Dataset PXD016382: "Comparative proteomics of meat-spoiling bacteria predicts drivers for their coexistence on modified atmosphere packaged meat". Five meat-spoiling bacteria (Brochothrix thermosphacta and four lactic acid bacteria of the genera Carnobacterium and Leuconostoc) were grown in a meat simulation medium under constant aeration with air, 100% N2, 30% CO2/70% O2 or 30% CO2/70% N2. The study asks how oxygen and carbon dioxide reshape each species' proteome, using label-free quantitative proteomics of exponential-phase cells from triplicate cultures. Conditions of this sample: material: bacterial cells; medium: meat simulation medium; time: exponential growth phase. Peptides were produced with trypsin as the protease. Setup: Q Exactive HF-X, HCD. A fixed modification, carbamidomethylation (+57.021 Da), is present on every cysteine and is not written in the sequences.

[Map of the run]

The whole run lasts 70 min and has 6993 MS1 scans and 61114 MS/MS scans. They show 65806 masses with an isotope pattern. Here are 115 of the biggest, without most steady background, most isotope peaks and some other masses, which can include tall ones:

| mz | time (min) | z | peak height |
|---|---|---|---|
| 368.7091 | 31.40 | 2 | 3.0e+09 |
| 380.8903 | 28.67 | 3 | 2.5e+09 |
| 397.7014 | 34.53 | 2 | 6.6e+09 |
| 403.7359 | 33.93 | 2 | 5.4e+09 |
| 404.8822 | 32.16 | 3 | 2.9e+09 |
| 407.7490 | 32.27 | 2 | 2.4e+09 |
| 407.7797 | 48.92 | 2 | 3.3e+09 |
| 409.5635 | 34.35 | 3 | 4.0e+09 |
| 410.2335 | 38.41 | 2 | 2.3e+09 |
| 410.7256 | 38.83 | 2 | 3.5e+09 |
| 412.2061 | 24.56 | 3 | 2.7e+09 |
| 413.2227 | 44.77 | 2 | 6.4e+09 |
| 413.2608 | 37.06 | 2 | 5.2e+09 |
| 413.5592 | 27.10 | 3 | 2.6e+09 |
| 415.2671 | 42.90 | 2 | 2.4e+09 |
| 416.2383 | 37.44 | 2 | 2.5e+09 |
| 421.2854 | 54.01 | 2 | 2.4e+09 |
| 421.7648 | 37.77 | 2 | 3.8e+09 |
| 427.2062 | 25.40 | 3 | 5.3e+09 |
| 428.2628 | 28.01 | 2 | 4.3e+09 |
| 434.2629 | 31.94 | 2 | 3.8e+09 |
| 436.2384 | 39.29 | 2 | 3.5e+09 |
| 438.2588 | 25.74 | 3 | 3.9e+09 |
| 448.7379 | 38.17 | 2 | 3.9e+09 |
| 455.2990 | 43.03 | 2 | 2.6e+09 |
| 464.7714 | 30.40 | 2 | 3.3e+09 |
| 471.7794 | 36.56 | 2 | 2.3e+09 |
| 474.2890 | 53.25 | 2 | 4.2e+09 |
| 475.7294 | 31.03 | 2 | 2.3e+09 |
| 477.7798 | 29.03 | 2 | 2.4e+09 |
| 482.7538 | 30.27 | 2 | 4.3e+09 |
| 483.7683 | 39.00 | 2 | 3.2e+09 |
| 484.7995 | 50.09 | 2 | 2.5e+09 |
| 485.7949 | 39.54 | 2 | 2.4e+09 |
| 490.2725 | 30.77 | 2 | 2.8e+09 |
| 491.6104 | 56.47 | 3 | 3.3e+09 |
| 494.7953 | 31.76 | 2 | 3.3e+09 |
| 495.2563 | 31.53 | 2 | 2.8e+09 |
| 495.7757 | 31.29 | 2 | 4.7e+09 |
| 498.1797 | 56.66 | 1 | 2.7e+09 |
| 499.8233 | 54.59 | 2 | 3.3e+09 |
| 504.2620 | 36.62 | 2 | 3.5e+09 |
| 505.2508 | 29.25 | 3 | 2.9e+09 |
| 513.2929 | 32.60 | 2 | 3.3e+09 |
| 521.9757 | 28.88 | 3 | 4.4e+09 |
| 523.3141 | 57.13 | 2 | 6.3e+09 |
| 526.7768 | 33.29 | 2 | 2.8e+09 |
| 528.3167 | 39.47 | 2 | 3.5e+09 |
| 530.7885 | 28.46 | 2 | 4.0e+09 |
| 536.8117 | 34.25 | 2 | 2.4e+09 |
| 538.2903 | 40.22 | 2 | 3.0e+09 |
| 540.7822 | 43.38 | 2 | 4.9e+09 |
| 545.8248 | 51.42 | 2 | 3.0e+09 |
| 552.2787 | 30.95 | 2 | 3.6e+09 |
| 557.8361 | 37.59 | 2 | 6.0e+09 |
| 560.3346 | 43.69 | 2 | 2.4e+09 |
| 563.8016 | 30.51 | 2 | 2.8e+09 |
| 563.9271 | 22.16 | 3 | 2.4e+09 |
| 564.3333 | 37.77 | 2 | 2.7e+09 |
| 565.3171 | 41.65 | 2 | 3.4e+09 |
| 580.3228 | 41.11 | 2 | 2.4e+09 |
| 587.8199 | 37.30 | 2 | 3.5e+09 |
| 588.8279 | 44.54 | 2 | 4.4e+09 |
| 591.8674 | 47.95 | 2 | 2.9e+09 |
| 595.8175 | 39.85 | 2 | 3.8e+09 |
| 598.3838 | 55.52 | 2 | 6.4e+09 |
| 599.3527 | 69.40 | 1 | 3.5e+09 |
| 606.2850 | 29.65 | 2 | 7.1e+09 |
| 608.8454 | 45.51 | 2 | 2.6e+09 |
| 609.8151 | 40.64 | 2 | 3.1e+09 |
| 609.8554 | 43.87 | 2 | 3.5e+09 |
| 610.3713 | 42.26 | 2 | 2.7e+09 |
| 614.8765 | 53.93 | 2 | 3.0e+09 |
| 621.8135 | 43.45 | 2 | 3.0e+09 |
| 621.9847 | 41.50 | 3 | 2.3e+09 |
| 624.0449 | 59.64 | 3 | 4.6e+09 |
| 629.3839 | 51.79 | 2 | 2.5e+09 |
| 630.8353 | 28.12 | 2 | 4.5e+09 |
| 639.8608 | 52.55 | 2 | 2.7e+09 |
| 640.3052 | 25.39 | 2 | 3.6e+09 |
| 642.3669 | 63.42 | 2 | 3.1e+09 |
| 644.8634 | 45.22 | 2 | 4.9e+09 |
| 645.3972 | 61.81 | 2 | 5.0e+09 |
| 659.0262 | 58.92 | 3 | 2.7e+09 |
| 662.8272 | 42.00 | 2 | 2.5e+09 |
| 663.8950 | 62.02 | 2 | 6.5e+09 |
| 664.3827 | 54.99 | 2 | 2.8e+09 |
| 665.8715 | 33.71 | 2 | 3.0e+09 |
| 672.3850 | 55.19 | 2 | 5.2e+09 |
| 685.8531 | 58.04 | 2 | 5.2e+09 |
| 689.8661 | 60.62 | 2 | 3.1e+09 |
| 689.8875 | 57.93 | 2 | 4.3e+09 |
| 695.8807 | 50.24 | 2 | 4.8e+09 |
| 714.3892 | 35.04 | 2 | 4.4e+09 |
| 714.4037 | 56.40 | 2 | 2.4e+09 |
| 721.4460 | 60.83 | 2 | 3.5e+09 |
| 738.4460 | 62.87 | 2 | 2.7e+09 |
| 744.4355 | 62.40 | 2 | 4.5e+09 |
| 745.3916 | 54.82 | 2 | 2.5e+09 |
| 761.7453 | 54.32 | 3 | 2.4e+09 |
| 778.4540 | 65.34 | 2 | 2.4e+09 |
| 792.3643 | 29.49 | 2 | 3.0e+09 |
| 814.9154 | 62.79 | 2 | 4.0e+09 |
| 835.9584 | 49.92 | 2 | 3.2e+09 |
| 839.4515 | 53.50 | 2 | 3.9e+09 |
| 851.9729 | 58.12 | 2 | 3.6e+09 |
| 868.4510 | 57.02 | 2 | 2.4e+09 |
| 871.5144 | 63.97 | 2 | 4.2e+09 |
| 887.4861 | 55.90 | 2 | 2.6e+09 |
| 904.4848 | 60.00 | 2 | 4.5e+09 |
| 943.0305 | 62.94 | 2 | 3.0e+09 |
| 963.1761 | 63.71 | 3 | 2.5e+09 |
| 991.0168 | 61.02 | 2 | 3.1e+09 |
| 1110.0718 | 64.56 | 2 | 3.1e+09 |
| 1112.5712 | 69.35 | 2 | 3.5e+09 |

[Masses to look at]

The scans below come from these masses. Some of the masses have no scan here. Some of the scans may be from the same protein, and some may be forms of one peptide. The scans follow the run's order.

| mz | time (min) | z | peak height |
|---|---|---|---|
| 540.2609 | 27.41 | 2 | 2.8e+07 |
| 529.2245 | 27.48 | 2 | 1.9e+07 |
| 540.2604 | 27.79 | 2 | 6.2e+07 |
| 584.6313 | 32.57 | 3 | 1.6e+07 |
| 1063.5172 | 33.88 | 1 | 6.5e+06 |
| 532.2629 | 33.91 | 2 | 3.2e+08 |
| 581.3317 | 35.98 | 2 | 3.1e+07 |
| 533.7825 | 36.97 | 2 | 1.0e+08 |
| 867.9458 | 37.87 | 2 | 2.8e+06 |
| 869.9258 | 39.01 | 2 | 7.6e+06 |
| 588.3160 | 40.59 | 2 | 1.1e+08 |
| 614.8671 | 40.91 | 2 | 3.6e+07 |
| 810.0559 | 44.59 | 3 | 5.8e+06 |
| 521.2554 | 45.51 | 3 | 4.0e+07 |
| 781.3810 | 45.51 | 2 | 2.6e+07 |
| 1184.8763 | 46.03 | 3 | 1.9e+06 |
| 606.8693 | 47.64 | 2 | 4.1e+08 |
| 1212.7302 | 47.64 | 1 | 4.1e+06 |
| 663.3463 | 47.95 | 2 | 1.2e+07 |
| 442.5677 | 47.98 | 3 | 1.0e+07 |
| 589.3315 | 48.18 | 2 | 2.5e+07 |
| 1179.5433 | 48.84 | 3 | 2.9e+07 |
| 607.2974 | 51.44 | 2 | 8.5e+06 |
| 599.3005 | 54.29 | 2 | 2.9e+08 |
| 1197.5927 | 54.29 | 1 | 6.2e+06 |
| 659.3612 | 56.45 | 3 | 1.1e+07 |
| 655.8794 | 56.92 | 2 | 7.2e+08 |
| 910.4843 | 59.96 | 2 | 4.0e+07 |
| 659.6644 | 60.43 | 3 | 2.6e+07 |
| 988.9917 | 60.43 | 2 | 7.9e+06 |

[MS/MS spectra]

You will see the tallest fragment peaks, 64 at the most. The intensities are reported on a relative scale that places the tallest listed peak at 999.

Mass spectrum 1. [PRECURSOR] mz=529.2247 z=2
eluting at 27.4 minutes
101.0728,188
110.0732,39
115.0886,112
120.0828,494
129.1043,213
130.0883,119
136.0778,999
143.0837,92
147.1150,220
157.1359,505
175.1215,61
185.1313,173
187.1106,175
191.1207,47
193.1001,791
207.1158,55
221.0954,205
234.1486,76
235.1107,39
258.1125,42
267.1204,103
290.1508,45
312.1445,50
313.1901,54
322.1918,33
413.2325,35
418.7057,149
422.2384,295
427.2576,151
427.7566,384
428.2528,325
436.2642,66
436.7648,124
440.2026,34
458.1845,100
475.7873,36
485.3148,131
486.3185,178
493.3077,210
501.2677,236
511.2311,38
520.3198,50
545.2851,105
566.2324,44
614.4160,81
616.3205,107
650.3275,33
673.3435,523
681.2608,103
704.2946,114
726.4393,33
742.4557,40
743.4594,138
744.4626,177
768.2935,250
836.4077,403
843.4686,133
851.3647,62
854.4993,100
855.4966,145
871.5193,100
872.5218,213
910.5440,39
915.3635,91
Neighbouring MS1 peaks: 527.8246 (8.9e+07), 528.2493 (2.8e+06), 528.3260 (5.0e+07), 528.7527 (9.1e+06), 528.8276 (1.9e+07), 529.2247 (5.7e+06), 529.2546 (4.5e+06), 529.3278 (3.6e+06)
Peak annotations: {"175.1215": "y1", "566.2324": "y4", "681.2608": "y5", "915.3635": "y7", "458.1845": "y7²⁺", "143.0837": "b2", "290.1508": "b3", "768.2935": "b7", "704.2946": "y6-CH4SO", "851.3647": "y7-CH4SO", "115.0886": "a2", "120.0828": "imm. F"}
Best hit: AAFSDM[Oxidation]EDR
Certainty: 0.90

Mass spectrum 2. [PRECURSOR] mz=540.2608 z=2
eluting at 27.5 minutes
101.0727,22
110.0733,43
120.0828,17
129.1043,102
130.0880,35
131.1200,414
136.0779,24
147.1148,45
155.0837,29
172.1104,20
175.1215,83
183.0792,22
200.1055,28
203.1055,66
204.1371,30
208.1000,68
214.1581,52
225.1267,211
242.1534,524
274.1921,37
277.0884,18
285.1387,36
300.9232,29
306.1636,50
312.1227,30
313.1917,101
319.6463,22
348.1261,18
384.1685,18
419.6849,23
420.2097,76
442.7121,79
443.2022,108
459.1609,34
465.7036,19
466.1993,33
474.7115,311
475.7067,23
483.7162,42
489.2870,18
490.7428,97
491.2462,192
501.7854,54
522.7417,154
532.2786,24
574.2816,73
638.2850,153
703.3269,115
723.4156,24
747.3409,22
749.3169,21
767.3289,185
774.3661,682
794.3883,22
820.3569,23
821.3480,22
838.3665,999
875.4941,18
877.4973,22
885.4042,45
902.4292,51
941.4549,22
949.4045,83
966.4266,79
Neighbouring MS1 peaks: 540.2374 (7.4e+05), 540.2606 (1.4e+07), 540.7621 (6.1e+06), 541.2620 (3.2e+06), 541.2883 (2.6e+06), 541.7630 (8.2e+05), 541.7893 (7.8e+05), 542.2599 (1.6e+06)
Peak annotations: {"175.1215": "y1", "306.1636": "y2", "420.2097": "y3", "491.2462": "y4", "638.2850": "y5", "319.6463": "y5²⁺", "767.3289": "y6", "384.1685": "y6²⁺", "838.3665": "y7", "419.6849": "y7²⁺", "966.4266": "y8", "483.7162": "y8²⁺", "242.1534": "b2", "313.1917": "b3", "574.2816": "y5-CH4SO", "703.3269": "y6-CH4SO", "749.3169": "y6-H2O", "774.3661": "y7-CH4SO", "820.3569": "y7-H2O", "821.3480": "y7-NH3", "902.4292": "y8-CH4SO", "949.4045": "y8-NH3", "474.7115": "y8-H2O²⁺", "225.1267": "b2-NH3", "214.1581": "a2", "172.1104": "internal-QA-CO", "200.1055": "internal-QA", "277.0884": "internal-EM[Oxidation]", "348.1261": "internal-AEM[Oxidation]", "101.0727": "imm. Q"}
Best hit: IQAEM[Oxidation]ANMR
Certainty: 0.99

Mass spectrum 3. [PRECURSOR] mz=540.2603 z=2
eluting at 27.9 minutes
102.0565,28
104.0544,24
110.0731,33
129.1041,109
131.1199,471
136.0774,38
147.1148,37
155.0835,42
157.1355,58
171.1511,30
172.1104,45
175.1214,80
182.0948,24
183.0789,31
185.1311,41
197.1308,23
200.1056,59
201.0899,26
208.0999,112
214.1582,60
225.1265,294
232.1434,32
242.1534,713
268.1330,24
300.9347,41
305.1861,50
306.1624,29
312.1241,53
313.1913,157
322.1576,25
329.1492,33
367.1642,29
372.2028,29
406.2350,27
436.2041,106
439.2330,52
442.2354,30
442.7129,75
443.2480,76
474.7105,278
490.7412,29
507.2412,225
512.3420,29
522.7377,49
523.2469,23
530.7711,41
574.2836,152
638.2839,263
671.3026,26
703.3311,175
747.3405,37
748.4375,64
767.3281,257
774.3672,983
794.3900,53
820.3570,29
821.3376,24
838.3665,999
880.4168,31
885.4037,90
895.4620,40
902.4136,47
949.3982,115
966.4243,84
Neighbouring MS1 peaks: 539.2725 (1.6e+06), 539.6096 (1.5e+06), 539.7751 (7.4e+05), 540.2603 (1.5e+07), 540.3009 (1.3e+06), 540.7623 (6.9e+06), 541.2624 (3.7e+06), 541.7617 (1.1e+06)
The same precursor as scan 2 and at about the same time. A modification may sit on another residue here, which would move the fragments between the two sites. Shared peaks include that scan's b2, b3, y1, y5, y6, y7 and y8.
Peak annotations: {"175.1214": "y1", "322.1576": "y2", "436.2041": "y3", "507.2412": "y4", "638.2839": "y5", "767.3281": "y6", "838.3665": "y7", "966.4243": "y8", "242.1534": "b2", "313.1913": "b3", "442.2354": "b4", "372.2028": "y3-CH4SO", "574.2836": "y5-CH4SO", "703.3311": "y6-CH4SO", "774.3672": "y7-CH4SO", "820.3570": "y7-H2O", "821.3376": "y7-NH3", "949.3982": "y8-NH3", "474.7105": "y8-H2O²⁺", "225.1265": "b2-NH3", "214.1582": "a2", "172.1104": "internal-QA-CO", "183.0789": "internal-AE-H2O", "200.1056": "internal-QA", "201.0899": "internal-AE", "329.1492": "internal-QAE", "102.0565": "imm. E", "104.0544": "imm. M"}
Best hit: IQAEMANM[Oxidation]R
Certainty: 0.99

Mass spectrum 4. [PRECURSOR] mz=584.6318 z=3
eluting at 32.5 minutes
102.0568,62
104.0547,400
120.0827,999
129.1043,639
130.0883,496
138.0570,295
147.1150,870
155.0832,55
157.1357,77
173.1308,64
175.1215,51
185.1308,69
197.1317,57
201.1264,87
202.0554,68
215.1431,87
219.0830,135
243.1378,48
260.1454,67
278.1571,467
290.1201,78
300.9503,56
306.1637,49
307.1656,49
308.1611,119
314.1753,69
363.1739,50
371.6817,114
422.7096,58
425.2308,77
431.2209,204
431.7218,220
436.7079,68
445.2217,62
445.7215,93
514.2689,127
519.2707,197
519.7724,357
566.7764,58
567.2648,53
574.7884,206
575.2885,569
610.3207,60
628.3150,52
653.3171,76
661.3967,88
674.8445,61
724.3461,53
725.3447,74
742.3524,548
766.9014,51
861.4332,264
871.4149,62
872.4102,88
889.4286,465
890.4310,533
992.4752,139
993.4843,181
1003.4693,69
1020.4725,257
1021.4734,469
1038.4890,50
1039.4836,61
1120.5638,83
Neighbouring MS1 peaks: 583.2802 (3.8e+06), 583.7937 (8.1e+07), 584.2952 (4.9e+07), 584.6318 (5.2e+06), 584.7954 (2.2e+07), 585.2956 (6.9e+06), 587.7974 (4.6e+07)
Peak annotations: {"147.1150": "y1", "661.3967": "y6", "1120.5638": "y10", "610.3207": "y11²⁺", "674.8445": "y12²⁺", "766.9014": "y14²⁺", "219.0830": "b2", "290.1201": "b3", "129.1043": "y1-H2O", "130.0883": "y1-NH3", "155.0832": "b2-CH4SO", "102.0568": "imm. E", "104.0547": "imm. M"}
Best hit: AM[Oxidation]AIEVSDEQGESLKK selected as M+1
Certainty: 0.90

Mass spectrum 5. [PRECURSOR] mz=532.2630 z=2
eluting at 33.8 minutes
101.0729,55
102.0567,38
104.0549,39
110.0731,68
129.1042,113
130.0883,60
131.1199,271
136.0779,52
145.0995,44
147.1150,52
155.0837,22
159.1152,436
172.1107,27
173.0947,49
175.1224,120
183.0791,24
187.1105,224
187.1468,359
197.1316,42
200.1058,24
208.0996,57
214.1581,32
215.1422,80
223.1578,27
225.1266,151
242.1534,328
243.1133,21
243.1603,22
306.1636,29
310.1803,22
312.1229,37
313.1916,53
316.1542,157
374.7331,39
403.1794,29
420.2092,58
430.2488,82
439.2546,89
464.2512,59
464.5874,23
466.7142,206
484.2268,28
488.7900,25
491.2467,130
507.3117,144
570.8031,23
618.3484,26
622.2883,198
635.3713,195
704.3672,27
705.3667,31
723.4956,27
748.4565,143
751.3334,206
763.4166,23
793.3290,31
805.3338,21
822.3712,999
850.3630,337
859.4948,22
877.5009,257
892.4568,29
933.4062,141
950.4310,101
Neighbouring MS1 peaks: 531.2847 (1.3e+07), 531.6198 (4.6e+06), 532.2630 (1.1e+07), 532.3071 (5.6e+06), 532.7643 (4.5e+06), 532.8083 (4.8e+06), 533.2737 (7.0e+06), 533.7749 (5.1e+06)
Relative to scan 3, this peptide measures about 15.99 Da lighter. Shared peaks include scan 3's b2, b3 and y1. Moved by the same mass: that scan's y2 to 306.1636, y3 to 420.2092, y4 to 491.2467, y5 to 622.2883, y6 to 751.3334.
Peak annotations: {"175.1224": "y1", "306.1636": "y2", "420.2092": "y3", "491.2467": "y4", "622.2883": "y5", "751.3334": "y6", "822.3712": "y7", "950.4310": "y8", "242.1534": "b2", "313.1916": "b3", "403.1794": "y3-NH3", "933.4062": "y8-NH3", "466.7142": "y8-H2O²⁺", "225.1266": "b2-NH3", "214.1581": "a2", "172.1107": "internal-QA-CO", "200.1058": "internal-QA", "101.0729": "imm. Q", "102.0567": "imm. E", "104.0549": "imm. M"}
Best hit: IQAEMANMR
Certainty: 0.99
Likely also present: SVEIQGFKR (2+, m/z 532.31): b2 187.1105, b3 316.1542, y4 507.3117, y5 635.3713, y6 748.4565, y7 877.5009

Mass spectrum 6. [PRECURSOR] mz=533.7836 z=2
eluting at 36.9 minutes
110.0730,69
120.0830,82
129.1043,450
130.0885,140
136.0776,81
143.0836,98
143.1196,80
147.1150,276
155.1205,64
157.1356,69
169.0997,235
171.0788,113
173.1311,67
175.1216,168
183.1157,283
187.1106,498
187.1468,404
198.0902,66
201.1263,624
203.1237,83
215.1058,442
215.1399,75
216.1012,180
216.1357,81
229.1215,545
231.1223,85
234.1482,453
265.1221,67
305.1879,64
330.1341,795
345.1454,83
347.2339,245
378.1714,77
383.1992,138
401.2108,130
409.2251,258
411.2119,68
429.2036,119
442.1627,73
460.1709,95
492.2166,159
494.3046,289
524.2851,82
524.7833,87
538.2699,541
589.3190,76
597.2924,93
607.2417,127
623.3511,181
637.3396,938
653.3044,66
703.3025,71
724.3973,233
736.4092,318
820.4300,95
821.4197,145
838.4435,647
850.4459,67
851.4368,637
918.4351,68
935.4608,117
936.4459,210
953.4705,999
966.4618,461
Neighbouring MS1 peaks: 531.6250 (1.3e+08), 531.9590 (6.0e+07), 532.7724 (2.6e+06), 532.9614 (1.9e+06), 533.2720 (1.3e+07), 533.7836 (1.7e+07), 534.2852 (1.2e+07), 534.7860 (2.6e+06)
Peak annotations: {"147.1150": "y1", "234.1482": "y2", "347.2339": "y3", "494.3046": "y4", "623.3511": "y5", "724.3973": "y6", "838.4435": "y7", "953.4705": "y8", "229.1215": "b2", "129.1043": "y1-H2O", "130.0885": "y1-NH3", "216.1357": "y2-H2O", "820.4300": "y7-H2O", "821.4197": "y7-NH3", "411.2119": "y7-NH3²⁺", "935.4608": "y8-H2O", "936.4459": "y8-NH3", "703.3025": "b6-NH3", "201.1263": "a2", "345.1454": "internal-NTE", "378.1714": "internal-TEF", "460.1709": "internal-DNTE", "492.2166": "internal-NTEF", "120.0830": "imm. F"}
Best hit: IDNTEFISK
Certainty: 0.99
Likely also present: VDDVVEAYR (2+, m/z 533.27): y1 175.1216, b2 215.1058, b3 330.1341, y3 409.2251, b4 429.2036, y4 538.2699, y5 637.3396, y6 736.4092, y7 851.4368, y8 966.4618

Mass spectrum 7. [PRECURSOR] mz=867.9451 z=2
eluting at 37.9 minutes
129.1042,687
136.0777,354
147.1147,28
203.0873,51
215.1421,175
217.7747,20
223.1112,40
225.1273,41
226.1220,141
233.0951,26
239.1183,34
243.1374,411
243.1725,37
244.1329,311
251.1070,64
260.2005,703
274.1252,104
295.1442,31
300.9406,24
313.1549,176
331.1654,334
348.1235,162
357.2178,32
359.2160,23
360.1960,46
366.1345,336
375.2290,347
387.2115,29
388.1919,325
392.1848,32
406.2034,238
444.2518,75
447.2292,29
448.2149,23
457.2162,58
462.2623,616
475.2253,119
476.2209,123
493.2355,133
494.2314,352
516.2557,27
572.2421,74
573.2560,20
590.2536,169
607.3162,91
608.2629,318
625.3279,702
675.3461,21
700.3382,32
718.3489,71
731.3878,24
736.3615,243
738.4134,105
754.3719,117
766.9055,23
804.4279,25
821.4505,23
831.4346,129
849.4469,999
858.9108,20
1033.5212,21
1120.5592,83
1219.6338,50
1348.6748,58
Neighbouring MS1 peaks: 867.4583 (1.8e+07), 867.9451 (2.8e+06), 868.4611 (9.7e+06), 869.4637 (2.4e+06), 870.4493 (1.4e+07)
Peak annotations: {"147.1147": "y1", "1033.5212": "y9", "1120.5592": "y10", "1219.6338": "y11", "1348.6748": "y12", "731.3878": "y13²⁺", "766.9055": "y14²⁺", "203.0873": "b2", "274.1252": "b3", "387.2115": "b4", "516.2557": "b5", "129.1042": "y1-H2O", "359.2160": "a4"}
Best hit: AMAIEVSDEQGESLKK
Certainty: 0.90

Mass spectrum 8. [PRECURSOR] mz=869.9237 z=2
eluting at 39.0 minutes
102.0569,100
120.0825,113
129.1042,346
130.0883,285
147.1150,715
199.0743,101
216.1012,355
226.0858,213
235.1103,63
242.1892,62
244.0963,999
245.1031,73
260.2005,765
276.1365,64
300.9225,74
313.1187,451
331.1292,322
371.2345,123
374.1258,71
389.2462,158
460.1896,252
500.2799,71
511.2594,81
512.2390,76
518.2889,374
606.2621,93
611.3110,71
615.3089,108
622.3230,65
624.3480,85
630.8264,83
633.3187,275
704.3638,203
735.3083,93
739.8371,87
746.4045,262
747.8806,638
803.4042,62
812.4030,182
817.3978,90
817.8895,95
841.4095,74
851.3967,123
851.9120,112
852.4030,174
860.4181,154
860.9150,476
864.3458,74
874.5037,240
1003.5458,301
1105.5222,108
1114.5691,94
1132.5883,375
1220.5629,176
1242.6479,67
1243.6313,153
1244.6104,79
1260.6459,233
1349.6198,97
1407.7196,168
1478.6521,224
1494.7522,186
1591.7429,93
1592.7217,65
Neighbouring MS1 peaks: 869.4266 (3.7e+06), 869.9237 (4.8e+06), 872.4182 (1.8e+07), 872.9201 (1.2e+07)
Peak annotations: {"147.1150": "y1", "260.2005": "y2", "389.2462": "y3", "518.2889": "y4", "633.3187": "y5", "746.4045": "y6", "874.5037": "y7", "1003.5458": "y8", "1132.5883": "y9", "1260.6459": "y10", "630.8264": "y10²⁺", "1407.7196": "y11", "704.3638": "y11²⁺", "1494.7522": "y12", "747.8806": "y12²⁺", "812.4030": "y13²⁺", "244.0963": "b2", "331.1292": "b3", "606.2621": "b5", "735.3083": "b6", "864.3458": "b7", "1105.5222": "b9", "1220.5629": "b10", "1478.6521": "b12", "1591.7429": "b13", "129.1042": "y1-H2O", "130.0883": "y1-NH3", "242.1892": "y2-H2O", "371.2345": "y3-H2O", "500.2799": "y4-H2O", "615.3089": "y5-H2O", "1114.5691": "y9-H2O", "1242.6479": "y10-H2O", "1243.6313": "y10-NH3", "803.4042": "y13-H2O²⁺", "226.0858": "b2-H2O", "313.1187": "b3-H2O", "460.1896": "b4-H2O", "216.1012": "a2", "860.4181": "precursor-H2O²⁺", "860.9150": "precursor-NH3²⁺", "235.1103": "internal-SF", "276.1365": "internal-FQ", "374.1258": "internal-DEE", "102.0569": "imm. E", "120.0825": "imm. F"}
Best hit: NESFQEEKLDEEIK selected as M+1
Certainty: 0.99

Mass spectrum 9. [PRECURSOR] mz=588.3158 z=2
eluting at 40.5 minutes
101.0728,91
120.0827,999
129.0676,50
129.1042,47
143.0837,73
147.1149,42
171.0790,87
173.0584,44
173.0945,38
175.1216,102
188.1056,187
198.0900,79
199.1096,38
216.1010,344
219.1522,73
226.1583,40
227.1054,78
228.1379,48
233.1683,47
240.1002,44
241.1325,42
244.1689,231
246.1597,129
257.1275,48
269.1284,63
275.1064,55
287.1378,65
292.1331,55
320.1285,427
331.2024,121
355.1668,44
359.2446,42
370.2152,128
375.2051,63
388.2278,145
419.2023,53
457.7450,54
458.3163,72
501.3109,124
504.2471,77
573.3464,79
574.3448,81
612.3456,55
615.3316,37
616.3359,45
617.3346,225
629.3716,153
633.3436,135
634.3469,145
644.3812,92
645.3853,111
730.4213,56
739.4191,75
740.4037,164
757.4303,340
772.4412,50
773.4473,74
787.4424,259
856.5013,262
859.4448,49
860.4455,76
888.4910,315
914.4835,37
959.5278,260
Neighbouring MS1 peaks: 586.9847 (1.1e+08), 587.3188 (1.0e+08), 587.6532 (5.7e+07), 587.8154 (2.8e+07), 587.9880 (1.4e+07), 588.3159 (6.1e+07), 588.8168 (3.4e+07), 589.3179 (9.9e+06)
Peak annotations: {"147.1149": "y1", "244.1689": "y2", "331.2024": "y3", "388.2278": "y4", "501.3109": "y5", "629.3716": "y6", "757.4303": "y7", "856.5013": "y8", "173.0584": "b2", "320.1285": "b3", "419.2023": "b4", "129.1042": "y1-H2O", "226.1583": "y2-H2O", "370.2152": "y4-H2O", "612.3456": "y6-NH3", "739.4191": "y7-H2O", "740.4037": "y7-NH3", "292.1331": "a3", "228.1379": "internal-VQ", "257.1275": "internal-QQ", "375.2051": "internal-FVQ", "101.0728": "imm. Q", "120.0827": "imm. F"}
Best hit: DGFVQQIGSPK
Certainty: 0.99
Likely also present: FRDLTPEQQADVIAR (3+, m/z 586.98): y1 175.1216, y2 246.1597, y3 359.2446, y4 458.3163, y5 573.3464, b5 633.3436, y6 644.3812, y7 772.4412, b7 859.4448

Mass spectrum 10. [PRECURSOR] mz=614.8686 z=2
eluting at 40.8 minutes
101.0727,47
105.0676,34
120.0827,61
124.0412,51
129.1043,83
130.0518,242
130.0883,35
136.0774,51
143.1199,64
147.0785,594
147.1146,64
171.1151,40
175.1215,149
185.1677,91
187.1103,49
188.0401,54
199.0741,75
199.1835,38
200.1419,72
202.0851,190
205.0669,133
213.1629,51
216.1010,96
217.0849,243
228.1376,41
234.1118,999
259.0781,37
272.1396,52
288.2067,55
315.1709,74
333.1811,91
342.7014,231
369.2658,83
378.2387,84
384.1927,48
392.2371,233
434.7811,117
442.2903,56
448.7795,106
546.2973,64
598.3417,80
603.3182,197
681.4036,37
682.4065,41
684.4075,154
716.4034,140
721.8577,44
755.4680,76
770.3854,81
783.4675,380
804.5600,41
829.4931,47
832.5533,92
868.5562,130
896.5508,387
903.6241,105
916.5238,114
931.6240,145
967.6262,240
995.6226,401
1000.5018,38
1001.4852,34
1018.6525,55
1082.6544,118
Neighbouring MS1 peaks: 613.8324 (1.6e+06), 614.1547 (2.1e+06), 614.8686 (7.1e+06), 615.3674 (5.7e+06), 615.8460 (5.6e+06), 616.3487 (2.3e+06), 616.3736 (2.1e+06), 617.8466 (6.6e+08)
Peak annotations: {"147.0785": "y1", "234.1118": "y2", "333.1811": "y3", "213.1629": "b2", "369.2658": "b3", "342.7014": "b6²⁺", "783.4675": "b7", "392.2371": "b7²⁺", "896.5508": "b8", "448.7795": "b8²⁺", "995.6226": "b9", "1082.6544": "b10", "130.0518": "y1-NH3", "216.1010": "y2-H2O", "217.0849": "y2-NH3", "315.1709": "y3-H2O", "832.5533": "b8-CH4SO", "931.6240": "b9-CH4SO", "1018.6525": "b10-CH4SO", "185.1677": "a2", "755.4680": "a7", "868.5562": "a8", "967.6262": "a9", "187.1103": "internal-VS", "101.0727": "imm. Q"}
Best hit: VLRPAM[Oxidation]VIVSQ
Certainty: 0.99
Likely also present: SNISLIGPTGSGK (2+, m/z 615.85): y1 147.1146, b2 202.0851, y6 546.2973, y7 603.3182, y8 716.4034, y9 829.4931, y10 916.5238

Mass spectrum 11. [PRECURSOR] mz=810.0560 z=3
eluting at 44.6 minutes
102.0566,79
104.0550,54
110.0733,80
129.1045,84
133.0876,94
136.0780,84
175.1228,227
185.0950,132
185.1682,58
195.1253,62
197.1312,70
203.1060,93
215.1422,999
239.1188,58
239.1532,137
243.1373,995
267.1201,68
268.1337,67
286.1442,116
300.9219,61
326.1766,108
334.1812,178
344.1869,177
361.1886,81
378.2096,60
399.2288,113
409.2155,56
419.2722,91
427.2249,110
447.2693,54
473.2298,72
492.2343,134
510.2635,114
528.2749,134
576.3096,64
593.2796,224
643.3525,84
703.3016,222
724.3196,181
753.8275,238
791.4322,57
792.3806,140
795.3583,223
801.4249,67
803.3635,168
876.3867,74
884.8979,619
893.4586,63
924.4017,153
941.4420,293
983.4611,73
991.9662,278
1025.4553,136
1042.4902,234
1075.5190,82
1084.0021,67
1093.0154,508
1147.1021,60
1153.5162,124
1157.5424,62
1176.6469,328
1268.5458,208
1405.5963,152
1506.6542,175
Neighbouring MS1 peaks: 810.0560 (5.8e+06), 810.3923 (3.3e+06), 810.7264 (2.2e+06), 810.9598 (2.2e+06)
Peak annotations: {"175.1228": "y1", "361.1886": "y3", "492.2343": "y4", "593.2796": "y5", "724.3196": "y6", "795.3583": "y7", "924.4017": "y8", "1025.4553": "y9", "1153.5162": "y10", "1268.5458": "y11", "1405.5963": "y12", "703.3016": "y12²⁺", "1506.6542": "y13", "753.8275": "y13²⁺", "803.3635": "y14²⁺", "884.8979": "y15²⁺", "941.4420": "y16²⁺", "991.9662": "y17²⁺", "1042.4902": "y18²⁺", "1093.0154": "y19²⁺", "1157.5424": "y20²⁺", "243.1373": "b2", "344.1869": "b3", "876.3867": "y15-NH3²⁺", "983.4611": "y17-NH3²⁺", "1084.0021": "y19-H2O²⁺", "326.1766": "b3-H2O", "427.2249": "b4-H2O", "528.2749": "b5-H2O", "215.1422": "a2", "185.0950": "internal-TT-H2O", "203.1060": "internal-TT", "239.1188": "internal-TH", "378.2096": "internal-TIY", "102.0566": "imm. E", "104.0550": "imm. M", "110.0733": "imm. H", "136.0780": "imm. Y"}
Best hit: LETTTIYVTHDQTEAMTMADR selected as M+1
Certainty: 0.99

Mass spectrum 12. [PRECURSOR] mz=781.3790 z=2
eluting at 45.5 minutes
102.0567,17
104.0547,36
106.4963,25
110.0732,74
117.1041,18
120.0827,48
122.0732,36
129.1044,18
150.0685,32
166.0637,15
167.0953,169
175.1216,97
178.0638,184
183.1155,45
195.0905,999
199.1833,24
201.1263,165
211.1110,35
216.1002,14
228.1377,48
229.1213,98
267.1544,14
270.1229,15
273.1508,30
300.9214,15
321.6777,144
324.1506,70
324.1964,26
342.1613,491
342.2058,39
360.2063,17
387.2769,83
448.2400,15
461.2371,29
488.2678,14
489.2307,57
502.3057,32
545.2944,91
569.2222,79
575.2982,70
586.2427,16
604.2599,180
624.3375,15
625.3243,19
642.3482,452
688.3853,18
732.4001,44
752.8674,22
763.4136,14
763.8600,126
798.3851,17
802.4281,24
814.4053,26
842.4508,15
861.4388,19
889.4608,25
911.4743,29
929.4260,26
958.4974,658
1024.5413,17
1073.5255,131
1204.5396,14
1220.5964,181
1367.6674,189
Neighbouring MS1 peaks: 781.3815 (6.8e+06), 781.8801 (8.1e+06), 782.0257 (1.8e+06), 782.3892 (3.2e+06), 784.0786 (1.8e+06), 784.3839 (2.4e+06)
Peak annotations: {"175.1216": "y1", "387.2769": "y3", "502.3057": "y4", "732.4001": "y6", "861.4388": "y7", "958.4974": "y8", "1073.5255": "y9", "1220.5964": "y10", "1367.6674": "y11", "752.8674": "y12²⁺", "195.0905": "b2", "342.1613": "b3", "489.2307": "b4", "604.2599": "b5", "324.1506": "b3-H2O", "167.0953": "a2", "461.2371": "a4", "102.0567": "imm. E", "110.0732": "imm. H", "120.0827": "imm. F"}
Best hit: GHFFDPETEDVIR
Certainty: 0.99

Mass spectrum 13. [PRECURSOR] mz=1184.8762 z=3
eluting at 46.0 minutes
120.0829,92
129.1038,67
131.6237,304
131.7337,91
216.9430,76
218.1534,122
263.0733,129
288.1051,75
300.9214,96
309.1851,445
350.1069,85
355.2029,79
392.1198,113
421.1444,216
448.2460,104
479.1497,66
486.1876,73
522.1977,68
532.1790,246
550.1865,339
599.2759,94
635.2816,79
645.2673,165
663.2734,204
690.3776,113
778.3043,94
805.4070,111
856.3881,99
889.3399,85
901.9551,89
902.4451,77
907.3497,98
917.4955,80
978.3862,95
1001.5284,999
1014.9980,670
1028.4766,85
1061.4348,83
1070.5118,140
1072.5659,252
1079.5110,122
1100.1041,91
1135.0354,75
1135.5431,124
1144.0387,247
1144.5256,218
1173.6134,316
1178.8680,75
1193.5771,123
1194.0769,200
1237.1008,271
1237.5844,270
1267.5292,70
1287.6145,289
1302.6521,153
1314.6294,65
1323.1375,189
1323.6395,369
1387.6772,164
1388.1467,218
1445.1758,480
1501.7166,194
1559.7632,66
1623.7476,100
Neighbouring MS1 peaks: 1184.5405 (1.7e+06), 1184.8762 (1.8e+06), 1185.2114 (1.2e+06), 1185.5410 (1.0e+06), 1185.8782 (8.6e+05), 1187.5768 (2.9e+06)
Peak annotations: {"218.1534": "y2", "448.2460": "y4", "690.3776": "y6", "805.4070": "y7", "1001.5284": "y9", "1072.5659": "y10", "1173.6134": "y11", "1302.6521": "y12", "1559.7632": "y14", "901.9551": "y16²⁺", "1014.9980": "y18²⁺", "1079.5110": "y19²⁺", "1144.0387": "y20²⁺", "1193.5771": "y21²⁺", "1237.1008": "y22²⁺", "1287.6145": "y23²⁺", "1323.1375": "y24²⁺", "1445.1758": "y26²⁺", "1501.7166": "y27²⁺", "1623.7476": "y29²⁺", "421.1444": "b4", "550.1865": "b5", "663.2734": "b6", "778.3043": "b7", "907.3497": "b8", "978.3862": "b9", "129.1038": "y1-H2O", "1070.5118": "y19-H2O²⁺", "1135.0354": "y20-H2O²⁺", "1314.6294": "y24-NH3²⁺", "288.1051": "b3-H2O", "486.1876": "b5-CH4SO", "532.1790": "b5-H2O", "599.2759": "b6-CH4SO", "645.2673": "b6-H2O", "889.3399": "b8-H2O", "1267.5292": "b23-NH3²⁺", "635.2816": "a6", "1178.8680": "precursor-NH3³⁺", "263.0733": "internal-M[Oxidation]D", "350.1069": "internal-SM[Oxidation]D", "355.2029": "internal-PEK", "392.1198": "internal-M[Oxidation]DE", "479.1497": "internal-SM[Oxidation]DE", "1135.5431": "y20-H2O²⁺+i", "1194.0769": "y21²⁺+i", "1323.6395": "y24²⁺+i"}
Best hit: ASM[Oxidation]DEIDEATSVEEPEKDEQETAPVDELTEAK selected as M+1
Certainty: 0.99

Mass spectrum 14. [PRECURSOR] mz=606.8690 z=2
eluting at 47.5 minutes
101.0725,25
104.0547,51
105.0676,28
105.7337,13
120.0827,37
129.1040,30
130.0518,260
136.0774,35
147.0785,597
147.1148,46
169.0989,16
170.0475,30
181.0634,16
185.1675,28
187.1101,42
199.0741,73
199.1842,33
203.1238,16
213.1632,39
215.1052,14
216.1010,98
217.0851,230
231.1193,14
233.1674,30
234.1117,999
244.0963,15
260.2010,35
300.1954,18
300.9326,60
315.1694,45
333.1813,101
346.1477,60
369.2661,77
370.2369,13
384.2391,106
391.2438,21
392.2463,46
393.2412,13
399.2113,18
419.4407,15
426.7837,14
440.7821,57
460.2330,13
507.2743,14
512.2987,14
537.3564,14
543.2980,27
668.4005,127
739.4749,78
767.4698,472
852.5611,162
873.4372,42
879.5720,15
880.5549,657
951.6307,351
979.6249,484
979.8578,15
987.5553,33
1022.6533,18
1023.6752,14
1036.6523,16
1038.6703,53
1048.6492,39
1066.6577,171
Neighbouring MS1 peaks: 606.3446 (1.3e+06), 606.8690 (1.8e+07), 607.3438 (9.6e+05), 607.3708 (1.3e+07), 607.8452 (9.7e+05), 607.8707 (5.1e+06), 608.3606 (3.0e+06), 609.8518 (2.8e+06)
Compared with scan 10, this peptide measures about 16.00 Da lighter. The peaks in common include scan 10's b2, b3, y1, y2 and y3. Shifted by that mass, divided by the ion's charge: that scan's b7 to 767.4698, b7²⁺ to 384.2391, b8 to 880.5549, b8²⁺ to 440.7821, b9 to 979.6249.
Peak annotations: {"147.0785": "y1", "234.1117": "y2", "333.1813": "y3", "213.1632": "b2", "369.2661": "b3", "537.3564": "b5", "668.4005": "b6", "767.4698": "b7", "384.2391": "b7²⁺", "880.5549": "b8", "440.7821": "b8²⁺", "979.6249": "b9", "1066.6577": "b10", "130.0518": "y1-NH3", "216.1010": "y2-H2O", "217.0851": "y2-NH3", "315.1694": "y3-H2O", "1048.6492": "b10-H2O", "185.1675": "a2", "739.4749": "a7", "852.5611": "a8", "951.6307": "a9", "1038.6703": "a10", "169.0989": "internal-PA", "187.1101": "internal-VS", "203.1238": "internal-MV-CO", "231.1193": "internal-MV", "300.1954": "internal-IVS", "399.2113": "internal-PAMV", "512.2987": "internal-PAMVI", "101.0725": "imm. Q", "104.0547": "imm. M"}
Best hit: VLRPAMVIVSQ
Certainty: 0.99

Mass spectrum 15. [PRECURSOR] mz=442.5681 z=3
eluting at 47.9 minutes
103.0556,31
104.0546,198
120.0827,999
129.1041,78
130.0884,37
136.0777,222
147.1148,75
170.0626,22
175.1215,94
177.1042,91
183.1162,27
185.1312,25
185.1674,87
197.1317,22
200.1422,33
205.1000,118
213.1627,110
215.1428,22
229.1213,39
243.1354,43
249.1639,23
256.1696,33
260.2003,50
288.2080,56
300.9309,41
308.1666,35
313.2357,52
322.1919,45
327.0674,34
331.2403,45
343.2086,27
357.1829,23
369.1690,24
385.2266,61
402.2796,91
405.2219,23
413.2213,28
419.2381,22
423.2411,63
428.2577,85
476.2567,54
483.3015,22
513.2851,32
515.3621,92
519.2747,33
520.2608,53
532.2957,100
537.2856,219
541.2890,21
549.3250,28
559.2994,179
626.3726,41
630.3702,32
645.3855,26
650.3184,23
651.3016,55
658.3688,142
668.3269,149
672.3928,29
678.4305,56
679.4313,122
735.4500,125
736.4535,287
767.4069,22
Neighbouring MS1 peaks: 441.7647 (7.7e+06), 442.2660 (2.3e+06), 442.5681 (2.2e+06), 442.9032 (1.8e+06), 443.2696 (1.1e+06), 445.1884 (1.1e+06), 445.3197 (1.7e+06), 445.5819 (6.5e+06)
Peak annotations: {"175.1215": "y1", "322.1919": "y2", "423.2411": "y3", "537.2856": "y4", "668.3269": "y5", "428.2577": "b4", "559.2994": "b5", "658.3688": "b6", "519.2747": "y4-H2O", "520.2608": "y4-NH3", "650.3184": "y5-H2O", "651.3016": "y5-NH3", "541.2890": "b5-H2O", "630.3702": "a6", "215.1428": "internal-LE-CO", "243.1354": "internal-LE", "104.0546": "imm. M", "120.0827": "imm. F"}
Best hit: KGLEMVMNTFR
Certainty: 0.99

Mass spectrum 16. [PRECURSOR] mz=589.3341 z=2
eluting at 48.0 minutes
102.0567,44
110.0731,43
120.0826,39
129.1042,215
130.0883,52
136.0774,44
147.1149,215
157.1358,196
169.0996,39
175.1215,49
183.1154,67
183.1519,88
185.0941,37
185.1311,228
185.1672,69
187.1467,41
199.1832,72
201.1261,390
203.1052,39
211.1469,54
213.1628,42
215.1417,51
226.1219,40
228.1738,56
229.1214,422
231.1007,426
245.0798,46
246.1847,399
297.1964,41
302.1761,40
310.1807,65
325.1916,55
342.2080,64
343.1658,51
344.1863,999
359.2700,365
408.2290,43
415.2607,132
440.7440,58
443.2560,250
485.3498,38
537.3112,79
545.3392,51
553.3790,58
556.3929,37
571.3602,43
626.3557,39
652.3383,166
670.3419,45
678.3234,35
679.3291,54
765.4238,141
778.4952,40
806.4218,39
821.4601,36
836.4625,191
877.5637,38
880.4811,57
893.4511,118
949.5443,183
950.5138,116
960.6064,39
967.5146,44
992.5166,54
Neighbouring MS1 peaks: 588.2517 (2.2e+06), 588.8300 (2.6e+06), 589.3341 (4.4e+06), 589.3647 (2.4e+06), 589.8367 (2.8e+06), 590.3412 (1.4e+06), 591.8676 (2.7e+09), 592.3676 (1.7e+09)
Peak annotations: {"147.1149": "y1", "310.1807": "y2", "537.3112": "y4", "652.3383": "y5", "765.4238": "y6", "836.4625": "y7", "949.5443": "y8", "229.1214": "b2", "342.2080": "b3", "129.1042": "y1-H2O", "130.0883": "y1-NH3", "201.1261": "a2", "343.1658": "internal-LN[Deamidated]N", "102.0567": "imm. E", "136.0774": "imm. Y"}
Best hit: VEIALN[Deamidated]NIYK
Certainty: 0.95

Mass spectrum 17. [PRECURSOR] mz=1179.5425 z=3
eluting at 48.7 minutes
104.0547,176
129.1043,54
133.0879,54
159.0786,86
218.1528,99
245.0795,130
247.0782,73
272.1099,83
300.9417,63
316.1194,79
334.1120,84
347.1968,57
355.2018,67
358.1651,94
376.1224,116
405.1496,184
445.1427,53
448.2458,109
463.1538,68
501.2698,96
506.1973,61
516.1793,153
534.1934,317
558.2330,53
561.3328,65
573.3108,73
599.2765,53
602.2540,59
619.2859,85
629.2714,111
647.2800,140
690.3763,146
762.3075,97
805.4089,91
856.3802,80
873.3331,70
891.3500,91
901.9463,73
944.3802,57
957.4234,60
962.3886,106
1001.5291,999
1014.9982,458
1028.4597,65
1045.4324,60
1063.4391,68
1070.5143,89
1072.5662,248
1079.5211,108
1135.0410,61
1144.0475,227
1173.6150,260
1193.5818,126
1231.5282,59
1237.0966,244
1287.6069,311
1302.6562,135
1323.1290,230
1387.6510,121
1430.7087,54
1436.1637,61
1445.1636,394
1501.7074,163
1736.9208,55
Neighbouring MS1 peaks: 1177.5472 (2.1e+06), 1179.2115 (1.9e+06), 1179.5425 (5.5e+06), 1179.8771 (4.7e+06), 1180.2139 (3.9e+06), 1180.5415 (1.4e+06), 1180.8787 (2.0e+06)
Peak annotations: {"218.1528": "y2", "347.1968": "y3", "448.2458": "y4", "561.3328": "y5", "690.3763": "y6", "805.4089": "y7", "1001.5291": "y9", "501.2698": "y9²⁺", "1072.5662": "y10", "1173.6150": "y11", "1302.6562": "y12", "1430.7087": "y13", "901.9463": "y16²⁺", "1014.9982": "y18²⁺", "1079.5211": "y19²⁺", "1144.0475": "y20²⁺", "1193.5818": "y21²⁺", "1237.0966": "y22²⁺", "1287.6069": "y23²⁺", "1323.1290": "y24²⁺", "1387.6510": "y25²⁺", "1445.1636": "y26²⁺", "1501.7074": "y27²⁺", "159.0786": "b2", "405.1496": "b4", "534.1934": "b5", "647.2800": "b6", "762.3075": "b7", "891.3500": "b8", "962.3886": "b9", "1063.4391": "b10", "129.1043": "y1-H2O", "1070.5143": "y19-H2O²⁺", "1135.0410": "y20-H2O²⁺", "1436.1637": "y26-H2O²⁺", "272.1099": "b3-H2O", "516.1793": "b5-H2O", "629.2714": "b6-H2O", "873.3331": "b8-H2O", "944.3802": "b9-H2O", "1045.4324": "b10-H2O", "1231.5282": "b12-H2O", "506.1973": "a5", "619.2859": "a6", "245.0795": "internal-DE", "247.0782": "internal-MD", "316.1194": "internal-DEA", "334.1120": "internal-SMD", "355.2018": "internal-PEK", "358.1651": "internal-DEI", "376.1224": "internal-MDE", "463.1538": "internal-SMDE", "599.2765": "internal-PEKDE", "104.0547": "imm. M"}
Best hit: ASMDEIDEATSVEEPEKDEQETAPVDELTEAK selected as M+1
Certainty: 0.99

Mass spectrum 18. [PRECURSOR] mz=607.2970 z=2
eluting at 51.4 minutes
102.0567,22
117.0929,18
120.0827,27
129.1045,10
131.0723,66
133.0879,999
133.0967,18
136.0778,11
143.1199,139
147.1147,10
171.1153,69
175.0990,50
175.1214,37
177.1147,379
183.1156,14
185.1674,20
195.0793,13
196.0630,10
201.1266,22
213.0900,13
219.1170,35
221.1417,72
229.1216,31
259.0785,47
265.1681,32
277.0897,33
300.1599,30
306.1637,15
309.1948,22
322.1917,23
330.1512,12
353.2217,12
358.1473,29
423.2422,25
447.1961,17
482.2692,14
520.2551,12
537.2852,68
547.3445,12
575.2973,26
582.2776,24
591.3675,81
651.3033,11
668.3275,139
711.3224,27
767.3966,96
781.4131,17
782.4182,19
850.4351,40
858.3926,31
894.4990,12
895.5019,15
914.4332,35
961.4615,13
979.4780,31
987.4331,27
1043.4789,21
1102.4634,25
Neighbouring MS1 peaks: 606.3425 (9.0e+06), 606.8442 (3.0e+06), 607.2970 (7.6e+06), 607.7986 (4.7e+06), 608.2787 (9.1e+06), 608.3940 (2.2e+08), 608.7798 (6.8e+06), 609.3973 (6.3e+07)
Compared with scan 15, this peptide measures about 112.10 Da lighter. The peaks in common include that scan's y1, y2, y3, y4 and y5. Shifted by that mass: that scan's b5 to 447.1961 (b4 here).
Peak annotations: {"175.1214": "y1", "322.1917": "y2", "423.2422": "y3", "537.2852": "y4", "668.3275": "y5", "767.3966": "y6", "914.4332": "y7", "1043.4789": "y8", "171.1153": "b2", "300.1599": "b3", "447.1961": "b4", "520.2551": "y4-NH3", "651.3033": "y5-NH3", "850.4351": "y7-CH4SO", "979.4780": "y8-CH4SO", "482.2692": "b5-CH4SO", "143.1199": "a2", "575.2973": "precursor-CH4SO²⁺", "102.0567": "imm. E", "120.0827": "imm. F"}
Best hit: GLEM[Oxidation]VMNTFR
Certainty: 0.99
Likely also present: LDEFEFEMR (2+, m/z 608.28): b2 229.1216, y2 306.1637, y4 582.2776, y5 711.3224, y6 858.3926, y7 987.4331, y8 1102.4634

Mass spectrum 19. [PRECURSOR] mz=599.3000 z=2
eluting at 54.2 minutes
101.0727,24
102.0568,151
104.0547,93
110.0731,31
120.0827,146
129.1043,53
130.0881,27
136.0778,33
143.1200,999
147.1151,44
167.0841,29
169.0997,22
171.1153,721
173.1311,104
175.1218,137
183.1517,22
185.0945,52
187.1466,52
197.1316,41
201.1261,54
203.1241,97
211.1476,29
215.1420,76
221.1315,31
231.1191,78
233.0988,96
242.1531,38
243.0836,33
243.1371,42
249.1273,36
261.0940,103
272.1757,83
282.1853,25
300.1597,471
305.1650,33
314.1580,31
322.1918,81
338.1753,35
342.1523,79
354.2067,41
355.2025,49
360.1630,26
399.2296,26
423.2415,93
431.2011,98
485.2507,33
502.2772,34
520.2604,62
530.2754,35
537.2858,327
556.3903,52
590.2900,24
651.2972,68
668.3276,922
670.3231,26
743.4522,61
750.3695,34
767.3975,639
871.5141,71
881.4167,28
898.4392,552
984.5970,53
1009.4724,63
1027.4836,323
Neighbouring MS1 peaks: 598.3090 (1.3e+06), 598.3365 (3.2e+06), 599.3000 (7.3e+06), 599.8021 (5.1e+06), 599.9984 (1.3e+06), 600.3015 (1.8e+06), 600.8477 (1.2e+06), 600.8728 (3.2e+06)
Against scan 18, the neutral mass is about 15.99 Da lighter. Shared peaks include scan 18's b2, b3, y1, y2, y3, y4, y5 and y6. Moved by the same mass: that scan's b4 to 431.2011, y7 to 898.4392, y8 to 1027.4836.
Peak annotations: {"175.1218": "y1", "322.1918": "y2", "423.2415": "y3", "537.2858": "y4", "668.3276": "y5", "767.3975": "y6", "898.4392": "y7", "1027.4836": "y8", "171.1153": "b2", "300.1597": "b3", "431.2011": "b4", "530.2754": "b5", "305.1650": "y2-NH3", "520.2604": "y4-NH3", "651.2972": "y5-NH3", "750.3695": "y6-NH3", "881.4167": "y7-NH3", "1009.4724": "y8-H2O", "143.1200": "a2", "502.2772": "a5", "590.2900": "precursor-H2O²⁺", "203.1241": "internal-MV-CO", "215.1420": "internal-LE-CO", "221.1315": "internal-TF-CO", "231.1191": "internal-MV", "233.0988": "internal-EM-CO", "243.0836": "internal-EM-H2O", "243.1371": "internal-LE", "249.1273": "internal-TF", "261.0940": "internal-EM", "342.1523": "internal-EMV-H2O", "360.1630": "internal-EMV", "102.0568": "imm. E", "104.0547": "imm. M", "120.0827": "imm. F"}
Best hit: GLEMVMNTFR
Certainty: 0.99

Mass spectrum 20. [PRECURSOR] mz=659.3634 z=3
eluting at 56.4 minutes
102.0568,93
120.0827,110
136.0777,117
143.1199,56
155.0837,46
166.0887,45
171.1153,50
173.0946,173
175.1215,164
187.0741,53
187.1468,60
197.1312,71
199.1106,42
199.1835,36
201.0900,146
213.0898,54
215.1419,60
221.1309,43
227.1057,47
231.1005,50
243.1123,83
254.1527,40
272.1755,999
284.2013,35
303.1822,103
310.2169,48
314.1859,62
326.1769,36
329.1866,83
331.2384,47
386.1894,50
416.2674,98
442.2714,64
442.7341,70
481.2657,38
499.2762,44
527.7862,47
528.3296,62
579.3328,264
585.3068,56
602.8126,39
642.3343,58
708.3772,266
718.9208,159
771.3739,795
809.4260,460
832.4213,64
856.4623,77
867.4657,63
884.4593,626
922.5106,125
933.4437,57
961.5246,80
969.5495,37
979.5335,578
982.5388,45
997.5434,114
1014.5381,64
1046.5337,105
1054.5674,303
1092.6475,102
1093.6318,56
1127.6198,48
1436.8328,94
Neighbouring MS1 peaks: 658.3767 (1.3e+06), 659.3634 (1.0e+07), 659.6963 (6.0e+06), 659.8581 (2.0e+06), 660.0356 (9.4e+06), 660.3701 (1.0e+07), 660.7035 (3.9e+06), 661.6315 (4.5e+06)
Peak annotations: {"175.1215": "y1", "303.1822": "y2", "416.2674": "y3", "579.3328": "y4", "708.3772": "y5", "809.4260": "y6", "922.5106": "y7", "979.5335": "y8", "585.3068": "b5", "642.3343": "b6", "771.3739": "b7", "386.1894": "b7²⁺", "884.4593": "b8", "442.7341": "b8²⁺", "997.5434": "b9", "499.2762": "b9²⁺", "1054.5674": "b10", "527.7862": "b10²⁺", "961.5246": "y8-H2O", "481.2657": "y8-H2O²⁺", "120.0827": "b2-NH3²⁺", "856.4623": "a8", "969.5495": "a9", "143.1199": "internal-LG-CO", "171.1153": "internal-LG", "173.0946": "internal-EA-CO", "187.0741": "internal-GE", "187.1468": "internal-LT-CO", "197.1312": "internal-LT-H2O", "201.0900": "internal-EA", "213.0898": "internal-TE-H2O", "215.1419": "internal-LT", "231.1005": "internal-TE", "284.2013": "internal-ILG", "102.0568": "imm. E", "136.0777": "imm. Y"}
Best hit: RVEEAGEILGLTEYLQR
Certainty: 0.99

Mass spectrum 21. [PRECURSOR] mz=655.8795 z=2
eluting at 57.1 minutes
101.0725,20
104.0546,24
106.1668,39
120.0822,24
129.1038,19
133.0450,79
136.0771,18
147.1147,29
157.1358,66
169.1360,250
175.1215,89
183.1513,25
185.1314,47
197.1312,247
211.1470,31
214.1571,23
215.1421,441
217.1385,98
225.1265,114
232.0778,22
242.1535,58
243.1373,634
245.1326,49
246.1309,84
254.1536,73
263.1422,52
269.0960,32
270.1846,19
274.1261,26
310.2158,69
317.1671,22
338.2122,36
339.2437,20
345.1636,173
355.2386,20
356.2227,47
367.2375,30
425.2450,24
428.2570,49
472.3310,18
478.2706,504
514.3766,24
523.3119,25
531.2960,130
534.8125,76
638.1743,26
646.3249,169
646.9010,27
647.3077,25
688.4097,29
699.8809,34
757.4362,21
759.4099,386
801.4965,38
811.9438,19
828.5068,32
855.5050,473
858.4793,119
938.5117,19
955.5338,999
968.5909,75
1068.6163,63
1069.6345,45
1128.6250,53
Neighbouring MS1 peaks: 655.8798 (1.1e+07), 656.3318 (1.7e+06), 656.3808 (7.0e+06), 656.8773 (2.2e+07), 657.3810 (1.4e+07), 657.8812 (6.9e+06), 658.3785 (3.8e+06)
Peak annotations: {"175.1215": "y1", "531.2960": "y4", "646.3249": "y5", "759.4099": "y6", "858.4793": "y7", "955.5338": "y8", "478.2706": "y8²⁺", "1068.6163": "y9", "534.8125": "y9²⁺", "243.1373": "b2", "356.2227": "b3", "938.5117": "y8-NH3", "225.1265": "b2-H2O", "338.2122": "b3-H2O", "215.1421": "a2", "169.1360": "internal-PV-CO", "183.1513": "internal-LP-CO", "197.1312": "internal-PV", "211.1470": "internal-LP", "310.2158": "internal-LPV", "425.2450": "internal-PVID"}
Best hit: ELLPVIDNLER
Certainty: 0.99

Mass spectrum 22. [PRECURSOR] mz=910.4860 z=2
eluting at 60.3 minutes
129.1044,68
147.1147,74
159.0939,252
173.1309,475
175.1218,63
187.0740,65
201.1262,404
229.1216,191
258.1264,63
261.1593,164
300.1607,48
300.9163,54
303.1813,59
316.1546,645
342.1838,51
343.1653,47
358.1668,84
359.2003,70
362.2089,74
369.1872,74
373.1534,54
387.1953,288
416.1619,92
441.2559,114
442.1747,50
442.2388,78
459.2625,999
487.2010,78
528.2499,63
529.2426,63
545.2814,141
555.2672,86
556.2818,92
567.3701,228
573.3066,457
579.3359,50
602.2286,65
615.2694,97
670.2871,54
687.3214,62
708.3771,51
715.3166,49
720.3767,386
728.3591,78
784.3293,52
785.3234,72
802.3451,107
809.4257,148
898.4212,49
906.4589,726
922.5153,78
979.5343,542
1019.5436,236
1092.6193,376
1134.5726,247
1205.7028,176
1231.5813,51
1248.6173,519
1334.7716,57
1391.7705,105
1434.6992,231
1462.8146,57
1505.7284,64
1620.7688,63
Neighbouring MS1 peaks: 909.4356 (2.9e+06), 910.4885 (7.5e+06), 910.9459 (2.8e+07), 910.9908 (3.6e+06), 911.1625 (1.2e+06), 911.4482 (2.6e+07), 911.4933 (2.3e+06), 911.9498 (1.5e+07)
Relative to scan 20, this peptide measures about 156.11 Da lighter. Recurring here: scan 20's y1, y2, y4, y5, y6, y7 and y8. Moved by the same mass: scan 20's b7 to 615.2694 (b6 here), b8 to 728.3591 (b7 here).
Peak annotations: {"175.1218": "y1", "303.1813": "y2", "579.3359": "y4", "708.3771": "y5", "809.4257": "y6", "922.5153": "y7", "979.5343": "y8", "1092.6193": "y9", "1205.7028": "y10", "1391.7705": "y12", "1462.8146": "y13", "229.1216": "b2", "358.1668": "b3", "615.2694": "b6", "728.3591": "b7", "201.1262": "a2", "300.1607": "internal-GEI"}
Best hit: VEEAGEILGLTEYLQR
Certainty: 0.99
Likely also present: SLDAWNDIWFNPTNK (2+, m/z 910.94): y1 147.1147, y2 261.1593, b3 316.1546, y3 362.2089, b4 387.1953, y4 459.2625, y5 573.3066, b6 687.3214, y6 720.3767, b7 802.3451, y7 906.4589, y8 1019.5436, y9 1134.5726, y10 1248.6173, y11 1434.6992, y12 1505.7284, y13 1620.7688

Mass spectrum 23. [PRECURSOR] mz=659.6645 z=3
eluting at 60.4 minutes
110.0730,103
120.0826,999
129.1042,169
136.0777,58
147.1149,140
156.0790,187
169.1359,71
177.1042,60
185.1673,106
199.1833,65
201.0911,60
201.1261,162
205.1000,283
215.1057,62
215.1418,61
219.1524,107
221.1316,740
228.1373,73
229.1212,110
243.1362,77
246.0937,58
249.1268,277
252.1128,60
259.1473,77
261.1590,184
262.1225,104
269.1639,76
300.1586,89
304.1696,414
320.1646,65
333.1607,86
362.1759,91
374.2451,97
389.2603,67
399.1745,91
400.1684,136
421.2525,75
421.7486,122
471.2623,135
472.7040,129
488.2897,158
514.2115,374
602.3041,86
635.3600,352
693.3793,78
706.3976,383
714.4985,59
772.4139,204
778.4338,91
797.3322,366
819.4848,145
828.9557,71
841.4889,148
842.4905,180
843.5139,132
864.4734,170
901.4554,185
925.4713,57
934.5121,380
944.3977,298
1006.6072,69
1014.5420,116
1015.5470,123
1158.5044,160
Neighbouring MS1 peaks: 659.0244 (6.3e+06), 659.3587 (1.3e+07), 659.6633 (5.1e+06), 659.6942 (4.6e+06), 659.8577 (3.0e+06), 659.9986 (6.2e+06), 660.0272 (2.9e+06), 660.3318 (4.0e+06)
Peak annotations: {"147.1149": "y1", "261.1590": "y2", "374.2451": "y3", "488.2897": "y4", "635.3600": "y5", "706.3976": "y6", "819.4848": "y7", "934.5121": "y8", "400.1684": "b3", "514.2115": "b4", "797.3322": "b7", "399.1745": "b7²⁺", "944.3977": "b8", "472.7040": "b8²⁺", "1158.5044": "b10", "129.1042": "y1-H2O", "471.2623": "y4-NH3", "201.1261": "internal-DL-CO", "215.1057": "internal-VD", "228.1373": "internal-NL", "229.1212": "internal-DL", "252.1128": "internal-HN", "262.1225": "internal-FN", "300.1586": "internal-DLA", "333.1607": "internal-AFN", "362.1759": "internal-FVD", "110.0730": "imm. H", "120.0826": "imm. F"}
Best hit: DFHNPGEFVDLAFNLNK
Certainty: 0.99

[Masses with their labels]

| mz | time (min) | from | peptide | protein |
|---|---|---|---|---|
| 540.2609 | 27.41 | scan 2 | IQAEM[Oxidation]ANMR | grpE |
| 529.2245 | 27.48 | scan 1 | AAFSDM[Oxidation]EDR | grpE |
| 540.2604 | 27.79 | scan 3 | IQAEMANM[Oxidation]R | grpE |
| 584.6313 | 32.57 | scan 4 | AM[Oxidation]AIEVSDEQGESLKK selected as M+1 | grpE |
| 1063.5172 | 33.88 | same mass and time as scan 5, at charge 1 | IQAEMANMR | grpE |
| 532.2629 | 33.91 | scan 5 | IQAEMANMR | grpE |
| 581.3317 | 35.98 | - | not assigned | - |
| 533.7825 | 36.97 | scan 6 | IDNTEFISK | ugpC |
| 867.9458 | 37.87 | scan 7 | AMAIEVSDEQGESLKK | grpE |
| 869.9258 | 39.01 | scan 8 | NESFQEEKLDEEIK selected as M+1 | grpE |
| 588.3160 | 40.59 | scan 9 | DGFVQQIGSPK | ugpC |
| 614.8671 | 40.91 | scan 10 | VLRPAM[Oxidation]VIVSQ | grpE |
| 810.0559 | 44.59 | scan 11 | LETTTIYVTHDQTEAMTMADR selected as M+1 | ugpC |
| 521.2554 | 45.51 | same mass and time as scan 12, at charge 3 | GHFFDPETEDVIR | ugpC |
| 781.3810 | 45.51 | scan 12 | GHFFDPETEDVIR | ugpC |
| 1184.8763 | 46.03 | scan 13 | ASM[Oxidation]DEIDEATSVEEPEKDEQETAPVDELTEAK selected as M+1 | grpE |
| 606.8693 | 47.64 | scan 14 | VLRPAMVIVSQ | grpE |
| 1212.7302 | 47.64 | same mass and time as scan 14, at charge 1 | VLRPAMVIVSQ | grpE |
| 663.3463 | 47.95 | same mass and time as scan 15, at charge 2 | KGLEMVMNTFR | grpE |
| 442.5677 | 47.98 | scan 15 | KGLEMVMNTFR | grpE |
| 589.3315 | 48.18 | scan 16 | VEIALN[Deamidated]NIYK | ugpC |
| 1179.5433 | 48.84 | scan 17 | ASMDEIDEATSVEEPEKDEQETAPVDELTEAK selected as M+1 | grpE |
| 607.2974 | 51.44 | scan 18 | GLEM[Oxidation]VMNTFR | grpE |
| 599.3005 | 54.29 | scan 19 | GLEMVMNTFR | grpE |
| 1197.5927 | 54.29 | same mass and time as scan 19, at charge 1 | GLEMVMNTFR | grpE |
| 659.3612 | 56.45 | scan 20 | RVEEAGEILGLTEYLQR | ugpC |
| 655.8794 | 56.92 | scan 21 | ELLPVIDNLER | grpE |
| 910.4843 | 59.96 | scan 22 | VEEAGEILGLTEYLQR | ugpC |
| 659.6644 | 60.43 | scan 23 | DFHNPGEFVDLAFNLNK | ugpC |
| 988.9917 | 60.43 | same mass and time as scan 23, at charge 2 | DFHNPGEFVDLAFNLNK | ugpC |

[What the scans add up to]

- Scans 1, 2, 3, 4, 5, 7, 8, 10, 13, 14, 15, 17, 18, 19 and 21: 9 peptides of Protein GrpE (grpE, A0A5F0MBG9). These scans cover residues 6-60, 64-72, 93-129 and 183-193 of its 193 residues.
- Scans 6, 9, 11, 12, 16, 20, 22 and 23: 8 peptides of Sn-glycerol-3-phosphate ABC transporter ATP-binding protein UgpC (ugpC, A0AAW8RAK7). These scans cover residues 2-11, 115-131, 185-205, 211-221, 325-333 and 338-367 of its 367 residues.